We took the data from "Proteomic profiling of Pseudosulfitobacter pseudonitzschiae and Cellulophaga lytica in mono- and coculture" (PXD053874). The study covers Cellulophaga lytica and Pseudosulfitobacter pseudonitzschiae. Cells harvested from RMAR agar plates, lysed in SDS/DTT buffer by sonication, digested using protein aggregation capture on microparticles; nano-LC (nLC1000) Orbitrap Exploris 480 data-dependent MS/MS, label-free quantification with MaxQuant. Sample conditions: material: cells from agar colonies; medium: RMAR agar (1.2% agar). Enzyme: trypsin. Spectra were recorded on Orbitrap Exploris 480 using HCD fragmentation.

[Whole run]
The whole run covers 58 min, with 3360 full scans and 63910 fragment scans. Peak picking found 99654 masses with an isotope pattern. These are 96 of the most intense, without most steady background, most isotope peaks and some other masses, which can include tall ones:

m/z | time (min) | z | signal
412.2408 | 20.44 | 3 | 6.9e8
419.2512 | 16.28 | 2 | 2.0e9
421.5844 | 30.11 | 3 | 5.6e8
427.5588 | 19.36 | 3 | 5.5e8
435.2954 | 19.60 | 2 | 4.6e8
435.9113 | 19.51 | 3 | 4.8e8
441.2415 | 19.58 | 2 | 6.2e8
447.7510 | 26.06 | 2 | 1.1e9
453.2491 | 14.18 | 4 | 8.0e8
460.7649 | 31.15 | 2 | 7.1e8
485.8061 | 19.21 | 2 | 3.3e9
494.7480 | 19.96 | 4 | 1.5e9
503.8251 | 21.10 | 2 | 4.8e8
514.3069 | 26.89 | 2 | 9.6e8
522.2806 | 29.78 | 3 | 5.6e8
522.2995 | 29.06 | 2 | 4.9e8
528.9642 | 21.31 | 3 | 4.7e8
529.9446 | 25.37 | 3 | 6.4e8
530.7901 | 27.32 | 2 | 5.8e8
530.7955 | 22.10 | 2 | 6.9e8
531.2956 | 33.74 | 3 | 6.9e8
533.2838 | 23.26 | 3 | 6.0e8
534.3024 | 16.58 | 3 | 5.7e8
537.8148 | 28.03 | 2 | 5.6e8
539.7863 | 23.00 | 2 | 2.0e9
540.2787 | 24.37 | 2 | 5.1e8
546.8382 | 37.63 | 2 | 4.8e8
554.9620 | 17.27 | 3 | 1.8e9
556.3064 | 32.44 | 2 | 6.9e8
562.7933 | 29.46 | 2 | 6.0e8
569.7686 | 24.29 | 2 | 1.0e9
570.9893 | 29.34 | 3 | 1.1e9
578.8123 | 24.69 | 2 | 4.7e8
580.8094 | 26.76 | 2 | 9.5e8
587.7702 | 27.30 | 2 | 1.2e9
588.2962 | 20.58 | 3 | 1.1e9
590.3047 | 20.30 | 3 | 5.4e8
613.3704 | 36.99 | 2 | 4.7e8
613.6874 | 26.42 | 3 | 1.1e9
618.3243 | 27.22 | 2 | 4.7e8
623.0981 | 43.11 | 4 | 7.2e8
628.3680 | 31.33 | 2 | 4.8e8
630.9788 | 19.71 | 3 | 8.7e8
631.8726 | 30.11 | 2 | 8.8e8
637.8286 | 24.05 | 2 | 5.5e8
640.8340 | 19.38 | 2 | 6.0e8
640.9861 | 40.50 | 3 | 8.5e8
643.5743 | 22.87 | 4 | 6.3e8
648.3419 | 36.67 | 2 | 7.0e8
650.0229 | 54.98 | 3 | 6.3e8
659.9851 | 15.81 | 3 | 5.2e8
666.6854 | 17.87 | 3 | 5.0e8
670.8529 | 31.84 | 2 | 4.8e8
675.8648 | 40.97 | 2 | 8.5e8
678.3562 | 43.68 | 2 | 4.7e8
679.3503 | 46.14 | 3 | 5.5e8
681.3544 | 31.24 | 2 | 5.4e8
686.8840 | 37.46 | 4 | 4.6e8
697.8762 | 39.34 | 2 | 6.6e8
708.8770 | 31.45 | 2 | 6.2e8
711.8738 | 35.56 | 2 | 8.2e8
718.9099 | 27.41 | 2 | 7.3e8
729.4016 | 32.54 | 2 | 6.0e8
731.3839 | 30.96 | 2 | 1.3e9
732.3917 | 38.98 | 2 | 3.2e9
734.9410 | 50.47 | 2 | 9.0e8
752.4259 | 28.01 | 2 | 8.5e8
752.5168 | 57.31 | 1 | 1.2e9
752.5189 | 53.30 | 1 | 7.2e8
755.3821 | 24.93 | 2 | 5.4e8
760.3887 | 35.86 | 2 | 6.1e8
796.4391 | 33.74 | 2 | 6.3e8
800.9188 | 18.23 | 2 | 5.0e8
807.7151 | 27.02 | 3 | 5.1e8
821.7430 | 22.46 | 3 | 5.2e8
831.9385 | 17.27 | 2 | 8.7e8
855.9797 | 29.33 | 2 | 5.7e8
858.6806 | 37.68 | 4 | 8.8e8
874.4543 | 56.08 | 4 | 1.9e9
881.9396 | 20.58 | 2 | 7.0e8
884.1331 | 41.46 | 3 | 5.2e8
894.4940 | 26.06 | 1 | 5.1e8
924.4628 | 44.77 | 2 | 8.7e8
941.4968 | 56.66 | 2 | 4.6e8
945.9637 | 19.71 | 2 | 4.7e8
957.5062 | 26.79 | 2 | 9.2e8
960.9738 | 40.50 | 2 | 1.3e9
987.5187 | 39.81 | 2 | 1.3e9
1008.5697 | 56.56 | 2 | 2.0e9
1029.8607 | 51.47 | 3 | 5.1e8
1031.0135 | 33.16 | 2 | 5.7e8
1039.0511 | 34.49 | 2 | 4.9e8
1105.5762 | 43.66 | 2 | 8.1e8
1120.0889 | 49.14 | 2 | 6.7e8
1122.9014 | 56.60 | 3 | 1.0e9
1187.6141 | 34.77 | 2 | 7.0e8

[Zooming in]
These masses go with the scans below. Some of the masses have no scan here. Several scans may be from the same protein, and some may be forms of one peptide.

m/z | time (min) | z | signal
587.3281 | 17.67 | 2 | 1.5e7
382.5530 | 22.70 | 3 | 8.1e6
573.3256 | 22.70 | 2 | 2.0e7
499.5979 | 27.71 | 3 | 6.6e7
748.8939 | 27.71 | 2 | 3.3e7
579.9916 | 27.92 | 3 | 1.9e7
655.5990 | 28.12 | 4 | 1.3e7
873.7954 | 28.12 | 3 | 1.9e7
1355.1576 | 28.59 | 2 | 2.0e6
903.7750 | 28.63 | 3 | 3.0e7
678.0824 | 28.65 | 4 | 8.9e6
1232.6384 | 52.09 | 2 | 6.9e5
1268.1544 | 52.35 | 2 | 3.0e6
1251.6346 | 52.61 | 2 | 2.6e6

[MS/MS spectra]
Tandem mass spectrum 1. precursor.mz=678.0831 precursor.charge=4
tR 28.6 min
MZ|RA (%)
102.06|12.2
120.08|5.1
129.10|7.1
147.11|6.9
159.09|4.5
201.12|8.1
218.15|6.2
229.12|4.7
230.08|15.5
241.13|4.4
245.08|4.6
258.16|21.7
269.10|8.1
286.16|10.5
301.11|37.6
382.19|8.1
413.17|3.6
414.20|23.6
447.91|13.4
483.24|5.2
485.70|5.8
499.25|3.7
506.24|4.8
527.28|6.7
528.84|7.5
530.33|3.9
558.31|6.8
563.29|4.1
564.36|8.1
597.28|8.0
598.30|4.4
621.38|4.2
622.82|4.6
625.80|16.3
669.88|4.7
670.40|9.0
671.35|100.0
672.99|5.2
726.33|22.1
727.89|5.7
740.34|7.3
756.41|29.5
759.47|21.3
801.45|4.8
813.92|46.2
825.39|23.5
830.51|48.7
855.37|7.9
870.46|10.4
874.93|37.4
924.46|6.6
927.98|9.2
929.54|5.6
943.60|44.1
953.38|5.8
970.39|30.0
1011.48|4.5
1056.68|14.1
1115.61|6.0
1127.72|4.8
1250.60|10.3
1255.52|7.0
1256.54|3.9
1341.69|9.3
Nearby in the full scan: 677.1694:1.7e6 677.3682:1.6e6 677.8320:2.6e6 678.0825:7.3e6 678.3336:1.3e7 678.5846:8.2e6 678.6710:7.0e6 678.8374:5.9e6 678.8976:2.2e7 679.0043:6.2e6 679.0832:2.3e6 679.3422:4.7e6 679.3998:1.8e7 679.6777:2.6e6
Ions assigned: 671.35 is y13(2+); 813.92 is y16(2+); 970.39 is b8; 756.41 is y15(2+); 726.33 is b6; 447.91 is y13(3+); 102.06 is immonium E; 870.46 is y17(2+); 1341.69 is y13; 927.98 is y18(2+); 201.12 is y2-NH3; 269.10 is b2; 382.19 is b3; 597.28 is b5; 855.37 is b7; 129.10 is y1-H2O; 1255.52 is b11; 147.11 is y1; 558.31 is y11(2+); 218.15 is y2; 1115.61 is y11; 485.70 is b8(2+); 727.89 is y14(2+); 929.54 is y9; 483.24 is b4; 801.45 is y8; 229.12 is int DL; 245.08 is int ED; 622.82 is y12(2+); 530.33 is y5; 413.17 is int PEGE
Putative IDs:
  MHLTNEEDLDGLPEGEKEAAAQLAK	very high, 99%
Protein: Oligopeptidase A (Celly_2107, F0REF3)
Likely interfering peptide: DNALLASGLLNKK/2 at m/z 678.90, with 230.08 is b2; 301.11 is b3; 414.20 is b4; 527.28 is b5; 759.47 is y7; 830.51 is y8; 943.60 is y9; 1056.68 is y10; 1127.72 is y11

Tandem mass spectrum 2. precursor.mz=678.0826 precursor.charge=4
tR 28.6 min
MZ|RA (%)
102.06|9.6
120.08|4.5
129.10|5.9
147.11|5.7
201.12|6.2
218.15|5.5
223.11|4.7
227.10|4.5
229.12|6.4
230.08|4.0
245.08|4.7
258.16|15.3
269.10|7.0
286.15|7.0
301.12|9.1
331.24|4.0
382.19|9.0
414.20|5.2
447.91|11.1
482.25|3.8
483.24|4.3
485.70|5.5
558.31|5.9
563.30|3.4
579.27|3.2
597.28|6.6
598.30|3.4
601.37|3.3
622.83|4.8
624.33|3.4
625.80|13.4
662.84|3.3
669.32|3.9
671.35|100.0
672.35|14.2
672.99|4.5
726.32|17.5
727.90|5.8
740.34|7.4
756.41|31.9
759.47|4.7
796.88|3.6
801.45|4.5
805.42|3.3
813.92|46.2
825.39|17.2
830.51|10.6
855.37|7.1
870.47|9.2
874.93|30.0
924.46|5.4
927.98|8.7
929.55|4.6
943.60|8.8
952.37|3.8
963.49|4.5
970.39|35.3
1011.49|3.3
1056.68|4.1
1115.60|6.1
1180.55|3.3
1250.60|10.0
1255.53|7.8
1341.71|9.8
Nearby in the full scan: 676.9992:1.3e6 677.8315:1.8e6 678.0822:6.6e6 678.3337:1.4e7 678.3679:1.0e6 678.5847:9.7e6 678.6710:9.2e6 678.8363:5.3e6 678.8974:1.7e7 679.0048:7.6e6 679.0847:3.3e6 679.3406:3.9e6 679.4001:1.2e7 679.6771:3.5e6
Same precursor as scan 1 and at about the same time. The peaks in common include scan 1's y13, y13(2+), y13(3+), y14(2+), y15(2+), y16(2+), y17(2+) and y18(2+).
Ions assigned: 671.35 is y13(2+); 813.92 is y16(2+); 970.39 is b8; 756.41 is y15(2+); 726.32 is b6; 447.91 is y13(3+); 1341.71 is y13; 102.06 is immonium E; 870.47 is y17(2+); 382.19 is b3; 927.98 is y18(2+); 1255.53 is b11; 855.37 is b7; 269.10 is b2; 597.28 is b5; 229.12 is int DL; 201.12 is y2-NH3; 1115.60 is y11; 558.31 is y11(2+); 129.10 is y1-H2O; 727.90 is y14(2+); 147.11 is y1; 485.70 is b8(2+); 218.15 is y2; 622.83 is y12(2+); 245.08 is int ED; 929.55 is y9; 227.10 is int PE; 801.45 is y8; 483.24 is b4; 331.24 is y3; 952.37 is b8-H2O; 662.84 is y13-NH3(2+); 805.42 is y16-NH3(2+); 601.37 is y6; 579.27 is b5-H2O
Putative IDs:
  MHLTNEEDLDGLPEGEKEAAAQLAK	very high, 99%
Protein: Oligopeptidase A (Celly_2107, F0REF3)
Likely interfering peptide: DNALLASGLLNKK/2 at m/z 678.90, with 230.08 is b2; 301.12 is b3; 414.20 is b4; 759.47 is y7; 830.51 is y8; 1056.68 is y10

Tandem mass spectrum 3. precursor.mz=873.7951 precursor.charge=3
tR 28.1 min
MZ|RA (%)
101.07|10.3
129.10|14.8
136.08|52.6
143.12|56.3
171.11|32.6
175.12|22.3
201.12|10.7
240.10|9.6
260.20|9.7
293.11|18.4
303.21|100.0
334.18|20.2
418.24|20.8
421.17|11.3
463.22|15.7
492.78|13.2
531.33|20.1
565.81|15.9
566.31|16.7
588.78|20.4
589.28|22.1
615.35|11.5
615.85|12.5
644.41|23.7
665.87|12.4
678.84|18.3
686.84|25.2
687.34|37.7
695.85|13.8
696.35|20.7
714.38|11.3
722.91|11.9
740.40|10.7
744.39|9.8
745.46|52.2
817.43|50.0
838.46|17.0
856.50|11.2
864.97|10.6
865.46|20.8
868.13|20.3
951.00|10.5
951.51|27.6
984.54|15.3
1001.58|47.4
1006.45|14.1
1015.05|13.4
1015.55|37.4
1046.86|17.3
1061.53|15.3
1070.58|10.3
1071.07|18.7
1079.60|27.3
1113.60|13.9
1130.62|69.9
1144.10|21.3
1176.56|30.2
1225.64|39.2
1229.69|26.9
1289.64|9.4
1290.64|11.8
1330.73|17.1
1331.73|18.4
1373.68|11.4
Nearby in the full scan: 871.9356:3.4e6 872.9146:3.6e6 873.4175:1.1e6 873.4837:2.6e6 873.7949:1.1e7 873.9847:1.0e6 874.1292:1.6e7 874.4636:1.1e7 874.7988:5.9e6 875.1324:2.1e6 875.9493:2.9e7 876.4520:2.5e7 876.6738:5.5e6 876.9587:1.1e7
Ions assigned: 303.21 is y2; 1130.62 is y9; 143.12 is a2; 136.08 is immonium Y; 745.46 is y6; 1001.58 is y8; 687.34 is b12-H2O(2+) M+1; 171.11 is b2; 1176.56 is b10; 1229.69 is y10; 686.84 is b12-H2O(2+); 644.41 is y5; 175.12 is y1; 589.28 is b10(2+) M+1; 418.24 is y3; 696.35 is b12(2+) M+1; 588.78 is b10(2+); 334.18 is b3; 531.33 is y4; 293.11 is int YE; 1331.73 is y11 M+1; 1330.73 is y11; 566.31 is y9(2+) M+1; 565.81 is y9(2+); 463.22 is b4; 1061.53 is b9; 984.54 is y8-NH3; 1113.60 is y9-NH3; 695.85 is b12(2+); 1015.05 is y17(2+); 492.78 is y8-NH3(2+); 615.85 is y10(2+) M+1; 665.87 is y11(2+); 1290.64 is b11 M+1; 615.35 is y10(2+); 421.17 is int YEQ; 201.12 is int TV; 951.00 is y16(2+); 101.07 is immonium Q; 1289.64 is b11
Putative IDs:
  AVYEQKDNLDLTVEQQTLLDKR	very high, 99%
Protein: Oligopeptidase A (Celly_2107, F0REF3)

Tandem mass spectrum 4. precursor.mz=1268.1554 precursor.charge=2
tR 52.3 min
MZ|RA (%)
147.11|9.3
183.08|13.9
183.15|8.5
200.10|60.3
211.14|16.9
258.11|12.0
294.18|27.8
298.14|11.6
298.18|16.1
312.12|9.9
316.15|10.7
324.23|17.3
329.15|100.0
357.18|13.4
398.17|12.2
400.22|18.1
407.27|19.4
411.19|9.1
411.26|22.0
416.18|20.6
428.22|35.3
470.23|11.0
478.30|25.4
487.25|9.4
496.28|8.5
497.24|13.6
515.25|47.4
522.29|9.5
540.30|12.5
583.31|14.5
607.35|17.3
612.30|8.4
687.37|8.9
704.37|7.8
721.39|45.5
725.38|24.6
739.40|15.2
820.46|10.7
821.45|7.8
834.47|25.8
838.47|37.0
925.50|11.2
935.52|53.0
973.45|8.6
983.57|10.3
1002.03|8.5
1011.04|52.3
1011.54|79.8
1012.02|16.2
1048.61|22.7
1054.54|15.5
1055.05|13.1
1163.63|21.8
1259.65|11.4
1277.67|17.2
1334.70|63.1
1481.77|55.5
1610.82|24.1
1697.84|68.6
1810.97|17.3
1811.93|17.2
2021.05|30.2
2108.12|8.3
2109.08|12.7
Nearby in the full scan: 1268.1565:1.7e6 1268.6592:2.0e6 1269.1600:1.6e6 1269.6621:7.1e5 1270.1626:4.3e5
Ions assigned: 329.15 is b3; 1011.54 is y18(2+) M+1; 1697.84 is y15; 1334.70 is y12; 200.10 is b2; 1481.77 is y13; 935.52 is y8; 1011.04 is y18(2+); 515.25 is b5; 721.39 is y6; 838.47 is b8; 428.22 is b4; 2021.05 is y18; 294.18 is y2; 834.47 is y7; 478.30 is y4; 725.38 is b7; 1610.82 is y14; 1048.61 is y9; 411.26 is int SPLL; 1163.63 is y10; 407.27 is y3; 400.22 is a4; 324.23 is int PLL; 607.35 is y5; 1277.67 is y11; 211.14 is int PL; 298.18 is int SPL; 1054.54 is b10; 183.08 is b2-NH3; 497.24 is b5-H2O; 357.18 is int QEV; 540.30 is int PLLSE; 258.11 is int QE; 298.14 is int EVS-H2O; 1259.65 is precursor-NH3(2+); 925.50 is b9; 316.15 is int EVS; 820.46 is b8-H2O; 312.12 is b3-NH3; 487.25 is a5; 147.11 is y1; 411.19 is b4-NH3; 687.37 is int PLLSEF; 183.15 is int PL-CO; 1002.03 is y18-H2O(2+); 612.30 is b6; 821.45 is b8-NH3; 704.37 is y6-NH3
Putative IDs:
  AQEVSPLLSEFGNDITLNEALFK	very high, 99%
Protein: Oligopeptidase A (Celly_2107, F0REF3)

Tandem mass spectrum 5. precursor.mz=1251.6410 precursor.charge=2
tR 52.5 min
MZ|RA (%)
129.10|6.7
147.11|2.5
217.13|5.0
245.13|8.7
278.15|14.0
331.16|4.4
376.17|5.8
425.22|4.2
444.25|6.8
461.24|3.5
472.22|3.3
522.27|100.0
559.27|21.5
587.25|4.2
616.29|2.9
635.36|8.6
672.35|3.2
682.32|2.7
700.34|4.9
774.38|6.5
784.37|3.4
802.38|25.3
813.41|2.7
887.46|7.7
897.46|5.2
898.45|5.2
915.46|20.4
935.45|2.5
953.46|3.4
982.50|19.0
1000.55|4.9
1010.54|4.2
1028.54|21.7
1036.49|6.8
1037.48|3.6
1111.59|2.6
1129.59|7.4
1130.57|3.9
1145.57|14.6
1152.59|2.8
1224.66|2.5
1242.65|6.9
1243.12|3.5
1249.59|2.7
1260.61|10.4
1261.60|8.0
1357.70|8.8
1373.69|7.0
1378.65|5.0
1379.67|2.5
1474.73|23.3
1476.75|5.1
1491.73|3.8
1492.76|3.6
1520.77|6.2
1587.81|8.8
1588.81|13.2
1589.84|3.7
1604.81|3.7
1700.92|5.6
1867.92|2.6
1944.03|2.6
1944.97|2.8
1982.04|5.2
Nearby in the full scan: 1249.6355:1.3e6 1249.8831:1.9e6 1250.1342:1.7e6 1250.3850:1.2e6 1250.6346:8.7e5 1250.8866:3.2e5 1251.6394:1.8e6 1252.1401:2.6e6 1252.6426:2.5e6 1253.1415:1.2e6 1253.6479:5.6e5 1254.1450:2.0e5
Ions assigned: 522.27 is y4; 802.38 is b7; 1474.73 is y12; 1028.54 is b9; 559.27 is b5; 915.46 is b8; 982.50 is y8; 1145.57 is y9; 278.15 is y2; 1588.81 is y13 M+1; 1260.61 is y10; 1357.70 is b12; 1587.81 is y13; 245.13 is int PF; 635.36 is y5; 887.46 is a8; 1129.59 is b10; 1373.69 is y11; 1242.65 is b11; 444.25 is b4; 129.10 is y1-H2O; 774.38 is a7; 1520.77 is b13; 376.17 is int PFM; 1700.92 is y14; 897.46 is b8-H2O; 217.13 is int PF-CO; 1000.55 is a9; 331.16 is b3; 1010.54 is b9-H2O; 425.22 is y3; 461.24 is int PSYI; 1243.12 is precursor-NH3(2+); 784.37 is b7-H2O; 616.29 is b6; 1111.59 is b10-H2O; 1944.03 is y16; 1867.92 is b16; 1224.66 is b11-H2O; 147.11 is y1
Putative IDs:
  SKDLDGWLITLDYPSYIPFMK	very high, 99%
Protein: Oligopeptidase A (Celly_2107, F0REF3)

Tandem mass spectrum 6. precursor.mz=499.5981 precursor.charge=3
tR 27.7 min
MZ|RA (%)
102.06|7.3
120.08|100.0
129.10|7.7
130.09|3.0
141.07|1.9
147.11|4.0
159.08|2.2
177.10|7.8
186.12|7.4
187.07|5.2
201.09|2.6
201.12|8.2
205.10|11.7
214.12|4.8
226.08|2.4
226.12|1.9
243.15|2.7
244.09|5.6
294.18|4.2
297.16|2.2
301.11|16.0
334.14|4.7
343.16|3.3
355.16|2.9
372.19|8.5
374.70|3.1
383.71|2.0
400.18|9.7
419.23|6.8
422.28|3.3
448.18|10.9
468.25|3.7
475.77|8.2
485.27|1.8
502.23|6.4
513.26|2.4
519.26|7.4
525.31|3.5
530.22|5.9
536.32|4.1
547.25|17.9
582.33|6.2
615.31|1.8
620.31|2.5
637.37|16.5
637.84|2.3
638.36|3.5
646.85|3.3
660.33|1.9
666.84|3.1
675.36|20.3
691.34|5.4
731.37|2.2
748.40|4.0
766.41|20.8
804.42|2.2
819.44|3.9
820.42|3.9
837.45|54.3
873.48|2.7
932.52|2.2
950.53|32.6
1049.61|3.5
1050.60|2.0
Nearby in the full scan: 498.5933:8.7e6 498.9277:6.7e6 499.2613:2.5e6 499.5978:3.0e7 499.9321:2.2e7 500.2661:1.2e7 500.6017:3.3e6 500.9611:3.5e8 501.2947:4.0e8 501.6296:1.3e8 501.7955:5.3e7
Ions assigned: 120.08 is immonium F; 837.45 is y7; 950.53 is y8; 766.41 is y6; 675.36 is y12(2+); 547.25 is b5; 637.37 is y5; 301.11 is int GEN; 205.10 is b2; 448.18 is b4; 400.18 is int GENV; 475.77 is y8(2+); 177.10 is a2; 129.10 is y1-H2O; 519.26 is a5; 186.12 is int NV-CO; 102.06 is immonium E; 419.23 is y7(2+); 582.33 is y10(2+); 530.22 is b5-NH3; 244.09 is int EN; 187.07 is int GE; 214.12 is int NV; 334.14 is b3; 294.18 is y2; 536.32 is y4; 748.40 is y6-H2O; 147.11 is y1; 819.44 is y7-H2O; 820.42 is y7-NH3; 525.31 is y9(2+); 1049.61 is y9; 343.16 is int ENV; 422.28 is y3; 646.85 is y11(2+); 374.70 is y6-H2O(2+); 130.09 is y1-NH3; 243.15 is int NK; 201.09 is int AE; 226.08 is int EN-H2O; 637.84 is y11-H2O(2+); 159.08 is int GE-CO; 731.37 is b7; 932.52 is y8-H2O; 383.71 is y6(2+); 660.33 is b6
Putative IDs:
  FGENVLAETNKFK	very high, 99%
Protein: Oligopeptidase A (Celly_2107, F0REF3)

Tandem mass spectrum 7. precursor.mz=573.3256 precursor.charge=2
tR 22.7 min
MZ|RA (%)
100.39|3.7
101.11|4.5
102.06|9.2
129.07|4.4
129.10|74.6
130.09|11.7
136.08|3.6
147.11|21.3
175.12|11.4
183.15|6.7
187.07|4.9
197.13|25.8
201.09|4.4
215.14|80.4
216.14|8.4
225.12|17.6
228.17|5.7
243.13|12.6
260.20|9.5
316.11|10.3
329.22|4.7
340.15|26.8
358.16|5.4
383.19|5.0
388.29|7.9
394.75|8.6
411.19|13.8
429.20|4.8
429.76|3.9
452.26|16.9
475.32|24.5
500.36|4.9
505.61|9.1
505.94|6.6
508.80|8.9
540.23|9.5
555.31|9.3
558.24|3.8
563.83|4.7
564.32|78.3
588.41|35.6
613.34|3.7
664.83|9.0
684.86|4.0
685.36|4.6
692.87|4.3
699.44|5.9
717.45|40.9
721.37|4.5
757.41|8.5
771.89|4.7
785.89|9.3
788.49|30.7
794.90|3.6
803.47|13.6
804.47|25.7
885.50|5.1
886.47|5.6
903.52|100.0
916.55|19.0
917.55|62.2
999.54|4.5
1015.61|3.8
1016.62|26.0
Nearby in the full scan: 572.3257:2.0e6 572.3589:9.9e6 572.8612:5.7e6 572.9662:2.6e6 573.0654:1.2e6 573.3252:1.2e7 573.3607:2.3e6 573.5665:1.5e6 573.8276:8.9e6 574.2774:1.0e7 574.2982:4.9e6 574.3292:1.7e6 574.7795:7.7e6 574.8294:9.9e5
Ions assigned: 903.52 is y8; 215.14 is a2; 564.32 is precursor-H2O(2+); 129.10 is y1-H2O; 717.45 is y6; 588.41 is y5; 788.49 is y7; 340.15 is b3-H2O; 475.32 is y4; 147.11 is y1; 225.12 is b2-H2O; 452.26 is y8(2+); 411.19 is b4-H2O; 243.13 is b2; 130.09 is y1-NH3; 316.11 is int DAE; 540.23 is b5-H2O; 260.20 is y2; 102.06 is a1; 508.80 is y9(2+); 394.75 is y7(2+); 216.14 is int SK; 388.29 is y3; 699.44 is y6-H2O; 358.16 is b3; 885.50 is y8-H2O; 187.07 is int DA; 429.20 is b4; 329.22 is int LSK; 101.11 is immonium K; 999.54 is b9; 201.09 is int AE; 558.24 is b5
Putative IDs:
  EIDAELSKLK	very high, 99%
Protein: Oligopeptidase A (Celly_2107, F0REF3)

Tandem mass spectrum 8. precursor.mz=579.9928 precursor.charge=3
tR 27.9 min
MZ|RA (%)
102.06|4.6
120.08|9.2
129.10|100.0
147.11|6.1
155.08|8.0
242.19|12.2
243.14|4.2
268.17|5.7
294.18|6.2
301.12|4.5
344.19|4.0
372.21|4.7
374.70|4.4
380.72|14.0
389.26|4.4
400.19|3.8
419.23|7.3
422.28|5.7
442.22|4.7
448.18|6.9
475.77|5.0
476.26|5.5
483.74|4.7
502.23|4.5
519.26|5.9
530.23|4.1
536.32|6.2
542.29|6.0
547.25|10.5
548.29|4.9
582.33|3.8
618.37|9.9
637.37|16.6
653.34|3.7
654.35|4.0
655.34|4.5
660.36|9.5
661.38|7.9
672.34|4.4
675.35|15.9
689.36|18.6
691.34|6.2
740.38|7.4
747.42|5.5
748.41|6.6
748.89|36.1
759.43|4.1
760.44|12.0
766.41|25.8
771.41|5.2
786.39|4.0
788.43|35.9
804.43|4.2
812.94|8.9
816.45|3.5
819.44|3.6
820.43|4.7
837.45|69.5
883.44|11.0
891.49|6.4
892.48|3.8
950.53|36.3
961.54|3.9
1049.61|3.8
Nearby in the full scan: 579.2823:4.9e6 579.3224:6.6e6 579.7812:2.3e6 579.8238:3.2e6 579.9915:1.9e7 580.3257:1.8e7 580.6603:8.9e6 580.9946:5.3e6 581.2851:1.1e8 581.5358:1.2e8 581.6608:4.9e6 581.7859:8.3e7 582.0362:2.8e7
Against scan 6, the neutral mass is about 241.18 Da heavier. Recurring here: scan 6's y6, y7, y7(2+), y8, y8(2+), y9, y10(2+) and y12(2+). Shifted by that mass: that scan's b4 to 689.36 (b6 here), b5 to 788.43 (b7 here).
Ions assigned: 129.10 is y1-H2O; 837.45 is y7; 950.53 is y8; 748.89 is y13(2+); 788.43 is b7; 766.41 is y6; 689.36 is b6; 637.37 is y5; 675.35 is y12(2+); 242.19 is b2; 760.44 is a7; 120.08 is immonium F; 812.94 is y14(2+); 740.38 is y13-NH3(2+); 419.23 is y7(2+); 448.18 is int FGEN; 536.32 is y4; 294.18 is y2; 147.11 is y1; 542.29 is b10-H2O(2+); 422.28 is y3; 771.41 is b7-NH3; 475.77 is y8(2+); 102.06 is immonium E; 301.12 is int GEN; 672.34 is b6-NH3; 389.26 is b3; 374.70 is y6-H2O(2+); 243.14 is int NK; 804.43 is y14-NH3(2+); 344.19 is int TNK; 400.19 is int GENV; 582.33 is y10(2+); 1049.61 is y9; 819.44 is y7-H2O
Putative IDs:
  LKFGENVLAETNKFK	very high, 99%
Protein: Oligopeptidase A (Celly_2107, F0REF3)

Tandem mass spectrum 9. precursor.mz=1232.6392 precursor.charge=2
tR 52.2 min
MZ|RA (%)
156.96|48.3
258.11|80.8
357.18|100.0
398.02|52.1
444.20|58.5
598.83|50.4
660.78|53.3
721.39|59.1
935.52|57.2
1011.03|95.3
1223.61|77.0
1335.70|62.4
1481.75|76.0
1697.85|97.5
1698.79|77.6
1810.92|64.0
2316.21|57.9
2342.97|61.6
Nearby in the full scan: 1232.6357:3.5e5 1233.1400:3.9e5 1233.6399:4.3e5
Compared with scan 4, this peptide measures about 71.03 Da lighter. The peaks in common include scan 4's y6, y8, y13, y15 and y18(2+). Moved by the same mass: scan 4's b3 to 258.11 (b2 here), b4 to 357.18 (b3 here), b5 to 444.20 (b4 here).
Ions assigned: 357.18 is b3; 1697.85 is y15; 1011.03 is y18(2+); 258.11 is b2; 1223.61 is precursor-H2O(2+); 1481.75 is y13; 1810.92 is y16; 721.39 is y6; 444.20 is b4; 935.52 is y8
Putative IDs:
  QEVSPLLSEFGNDITLNEALFK	high, 90%
Protein: Oligopeptidase A (Celly_2107, F0REF3)

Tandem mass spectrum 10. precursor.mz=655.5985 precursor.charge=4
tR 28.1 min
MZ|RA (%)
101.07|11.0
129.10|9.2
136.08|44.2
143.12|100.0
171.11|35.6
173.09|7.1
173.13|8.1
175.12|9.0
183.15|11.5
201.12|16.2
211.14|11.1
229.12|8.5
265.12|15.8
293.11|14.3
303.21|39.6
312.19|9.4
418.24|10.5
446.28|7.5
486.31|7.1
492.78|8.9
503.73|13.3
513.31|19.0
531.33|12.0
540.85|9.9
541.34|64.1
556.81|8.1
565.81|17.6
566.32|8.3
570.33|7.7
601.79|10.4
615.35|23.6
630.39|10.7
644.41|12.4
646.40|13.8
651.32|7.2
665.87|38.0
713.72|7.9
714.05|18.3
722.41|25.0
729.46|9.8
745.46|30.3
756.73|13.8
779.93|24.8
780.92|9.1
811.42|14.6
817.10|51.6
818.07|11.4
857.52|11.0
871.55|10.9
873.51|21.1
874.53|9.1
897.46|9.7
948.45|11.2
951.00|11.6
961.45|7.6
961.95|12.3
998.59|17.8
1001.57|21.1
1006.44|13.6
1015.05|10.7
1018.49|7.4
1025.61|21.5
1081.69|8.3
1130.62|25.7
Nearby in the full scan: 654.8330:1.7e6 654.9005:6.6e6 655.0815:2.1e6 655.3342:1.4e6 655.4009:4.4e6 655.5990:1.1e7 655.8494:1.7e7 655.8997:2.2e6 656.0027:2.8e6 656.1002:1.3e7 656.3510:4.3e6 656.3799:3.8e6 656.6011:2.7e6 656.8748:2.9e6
The same neutral mass as scan 3, in a different charge state and at about the same time. Recurring here: scan 3's y6, y8, y9, y9(2+), y10(2+), y11(2+), y16(2+) and y17(2+).
Ions assigned: 143.12 is a2; 817.10 is y20(3+); 136.08 is immonium Y; 303.21 is y2; 665.87 is y11(2+); 171.11 is b2; 745.46 is y6; 1130.62 is y9; 722.41 is y12(2+); 779.93 is y13(2+); 615.35 is y10(2+); 873.51 is y7; 1001.57 is y8; 513.31 is y4-H2O; 565.81 is y9(2+); 201.12 is int TV; 265.12 is int YE-CO; 293.11 is int YE; 644.41 is y5; 531.33 is y4; 951.00 is y16(2+); 948.45 is b8; 101.07 is immonium Q; 1015.05 is y17(2+); 418.24 is y3; 175.12 is y1; 229.12 is int LD; 556.81 is y9-H2O(2+); 173.13 is int TV-CO
Putative IDs:
  AVYEQKDNLDLTVEQQTLLDKR	very high, 99%
Protein: Oligopeptidase A (Celly_2107, F0REF3)
Likely interfering peptide: TANPAQVATAIVR/2 at m/z 656.37, with 173.09 is b2; 630.39 is y6; 729.46 is y7; 857.52 is y8; 1025.61 is y10

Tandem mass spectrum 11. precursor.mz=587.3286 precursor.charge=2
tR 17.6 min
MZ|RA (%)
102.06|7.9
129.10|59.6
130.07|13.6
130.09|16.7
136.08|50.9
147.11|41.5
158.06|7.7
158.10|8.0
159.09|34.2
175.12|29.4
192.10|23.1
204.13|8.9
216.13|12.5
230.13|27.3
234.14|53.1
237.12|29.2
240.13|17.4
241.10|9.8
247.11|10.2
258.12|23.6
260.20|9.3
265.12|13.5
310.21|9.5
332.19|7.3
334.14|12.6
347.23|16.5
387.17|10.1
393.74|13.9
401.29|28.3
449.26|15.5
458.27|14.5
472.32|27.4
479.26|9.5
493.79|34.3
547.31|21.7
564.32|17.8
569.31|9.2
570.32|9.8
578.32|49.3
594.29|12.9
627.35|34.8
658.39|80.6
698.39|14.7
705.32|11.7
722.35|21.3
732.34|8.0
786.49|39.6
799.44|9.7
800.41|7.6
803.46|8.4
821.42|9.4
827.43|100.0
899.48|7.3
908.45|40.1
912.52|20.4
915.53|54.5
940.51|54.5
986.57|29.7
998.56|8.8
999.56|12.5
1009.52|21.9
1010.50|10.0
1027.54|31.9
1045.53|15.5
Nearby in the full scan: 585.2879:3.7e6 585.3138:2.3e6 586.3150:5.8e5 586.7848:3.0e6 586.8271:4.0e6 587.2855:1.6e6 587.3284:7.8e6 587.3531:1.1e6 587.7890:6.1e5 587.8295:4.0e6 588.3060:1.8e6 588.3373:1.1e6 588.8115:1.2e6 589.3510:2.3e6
Ions assigned: 827.43 is b7; 129.10 is y1-H2O; 940.51 is b8; 234.14 is y2; 578.32 is precursor-H2O(2+); 147.11 is y1; 627.35 is b5; 1027.54 is b9; 547.31 is y5; 912.52 is a8; 130.09 is y1-NH3; 347.23 is y3; 698.39 is b6; 216.13 is y2-H2O; 799.44 is a7; 102.06 is immonium E
Putative IDs:
  LREIDAELSK	very high, 99%
Protein: Oligopeptidase A (Celly_2107, F0REF3)
Likely interfering peptide: YTSVQDFQGK/2 at m/z 586.78, with 204.13 is y2; 265.12 is b2; 332.19 is y3; 479.26 is y4; 594.29 is y5; 722.35 is y6; 821.42 is y7; 908.45 is y8

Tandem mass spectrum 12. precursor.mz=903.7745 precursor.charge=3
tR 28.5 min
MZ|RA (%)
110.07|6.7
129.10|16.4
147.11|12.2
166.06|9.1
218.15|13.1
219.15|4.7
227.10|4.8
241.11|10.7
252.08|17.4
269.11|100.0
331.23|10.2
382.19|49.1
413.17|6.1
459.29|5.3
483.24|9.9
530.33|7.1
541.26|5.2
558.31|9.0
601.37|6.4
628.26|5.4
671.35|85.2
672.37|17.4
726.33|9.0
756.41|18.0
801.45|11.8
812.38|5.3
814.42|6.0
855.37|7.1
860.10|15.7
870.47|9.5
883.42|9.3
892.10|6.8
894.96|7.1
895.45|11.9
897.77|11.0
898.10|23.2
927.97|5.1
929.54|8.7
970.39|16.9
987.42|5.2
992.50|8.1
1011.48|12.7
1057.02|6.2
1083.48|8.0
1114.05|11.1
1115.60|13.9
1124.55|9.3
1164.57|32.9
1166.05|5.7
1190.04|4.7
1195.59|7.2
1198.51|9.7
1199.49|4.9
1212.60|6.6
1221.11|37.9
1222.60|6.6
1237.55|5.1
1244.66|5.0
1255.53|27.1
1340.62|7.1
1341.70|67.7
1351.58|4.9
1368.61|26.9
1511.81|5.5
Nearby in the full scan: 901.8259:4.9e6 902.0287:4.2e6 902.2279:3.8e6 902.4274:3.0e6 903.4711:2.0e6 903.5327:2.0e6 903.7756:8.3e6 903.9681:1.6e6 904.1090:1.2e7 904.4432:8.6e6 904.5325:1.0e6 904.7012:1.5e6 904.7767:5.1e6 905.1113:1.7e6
Same neutral mass as scan 2, in a different charge state and at about the same time. The peaks in common include scan 2's y8, y9, y11, y11(2+), y13, y13(2+), y15(2+) and y17(2+).
Ions assigned: 269.11 is b2; 671.35 is y13(2+); 1341.70 is y13; 382.19 is b3; 1221.11 is y23(2+); 1164.57 is y22(2+); 1255.53 is b11; 1368.61 is b12; 898.10 is precursor-NH3(3+); 756.41 is y15(2+); 970.39 is b8; 129.10 is y1-H2O; 860.10 is y24(3+); 1115.60 is y11; 218.15 is y2; 147.11 is y1; 801.45 is y8; 1114.05 is y21(2+); 897.77 is precursor-H2O(3+); 241.11 is a2; 331.23 is y3; 483.24 is b4; 1198.51 is b10; 870.47 is y17(2+); 558.31 is y11(2+); 726.33 is b6; 929.54 is y9; 992.50 is y19(2+); 1083.48 is b9; 1340.62 is a12; 530.33 is y5; 855.37 is b7; 110.07 is immonium H; 1212.60 is y23-NH3(2+); 601.37 is y6; 1057.02 is y20(2+); 413.17 is int PEGE; 1511.81 is y15; 628.26 is b11(2+); 459.29 is y4; 541.26 is int PEGEK; 1244.66 is y12; 1351.58 is b12-NH3; 227.10 is int PE; 1190.04 is b22(2+)
Putative IDs:
  MHLTNEEDLDGLPEGEKEAAAQLAK	very high, 99%
Protein: Oligopeptidase A (Celly_2107, F0REF3)

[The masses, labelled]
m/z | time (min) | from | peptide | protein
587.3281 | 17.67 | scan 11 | LREIDAELSK | Oligopeptidase A (F0REF3)
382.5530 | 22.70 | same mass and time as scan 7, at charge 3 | EIDAELSKLK | Oligopeptidase A (F0REF3)
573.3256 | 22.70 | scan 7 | EIDAELSKLK | Oligopeptidase A (F0REF3)
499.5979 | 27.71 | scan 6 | FGENVLAETNKFK | Oligopeptidase A (F0REF3)
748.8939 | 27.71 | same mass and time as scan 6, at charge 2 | FGENVLAETNKFK | Oligopeptidase A (F0REF3)
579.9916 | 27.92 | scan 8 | LKFGENVLAETNKFK | Oligopeptidase A (F0REF3)
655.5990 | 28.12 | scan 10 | AVYEQKDNLDLTVEQQTLLDKR | Oligopeptidase A (F0REF3)
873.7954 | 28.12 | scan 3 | AVYEQKDNLDLTVEQQTLLDKR | Oligopeptidase A (F0REF3)
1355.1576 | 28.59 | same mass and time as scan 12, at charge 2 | MHLTNEEDLDGLPEGEKEAAAQLAK | Oligopeptidase A (F0REF3)
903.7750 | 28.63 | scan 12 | MHLTNEEDLDGLPEGEKEAAAQLAK | Oligopeptidase A (F0REF3)
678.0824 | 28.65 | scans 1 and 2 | MHLTNEEDLDGLPEGEKEAAAQLAK | Oligopeptidase A (F0REF3)
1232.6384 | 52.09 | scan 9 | QEVSPLLSEFGNDITLNEALFK | Oligopeptidase A (F0REF3)
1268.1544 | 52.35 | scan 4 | AQEVSPLLSEFGNDITLNEALFK | Oligopeptidase A (F0REF3)
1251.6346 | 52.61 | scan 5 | SKDLDGWLITLDYPSYIPFMK | Oligopeptidase A (F0REF3)

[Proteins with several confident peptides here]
- Scans 1, 2, 3, 4, 5, 6, 7, 8, 9, 10, 11 and 12: 9 peptides of Oligopeptidase A (Celly_2107, F0REF3). These scans cover residues 85-107, 111-132 and 151-223 of its 671 residues.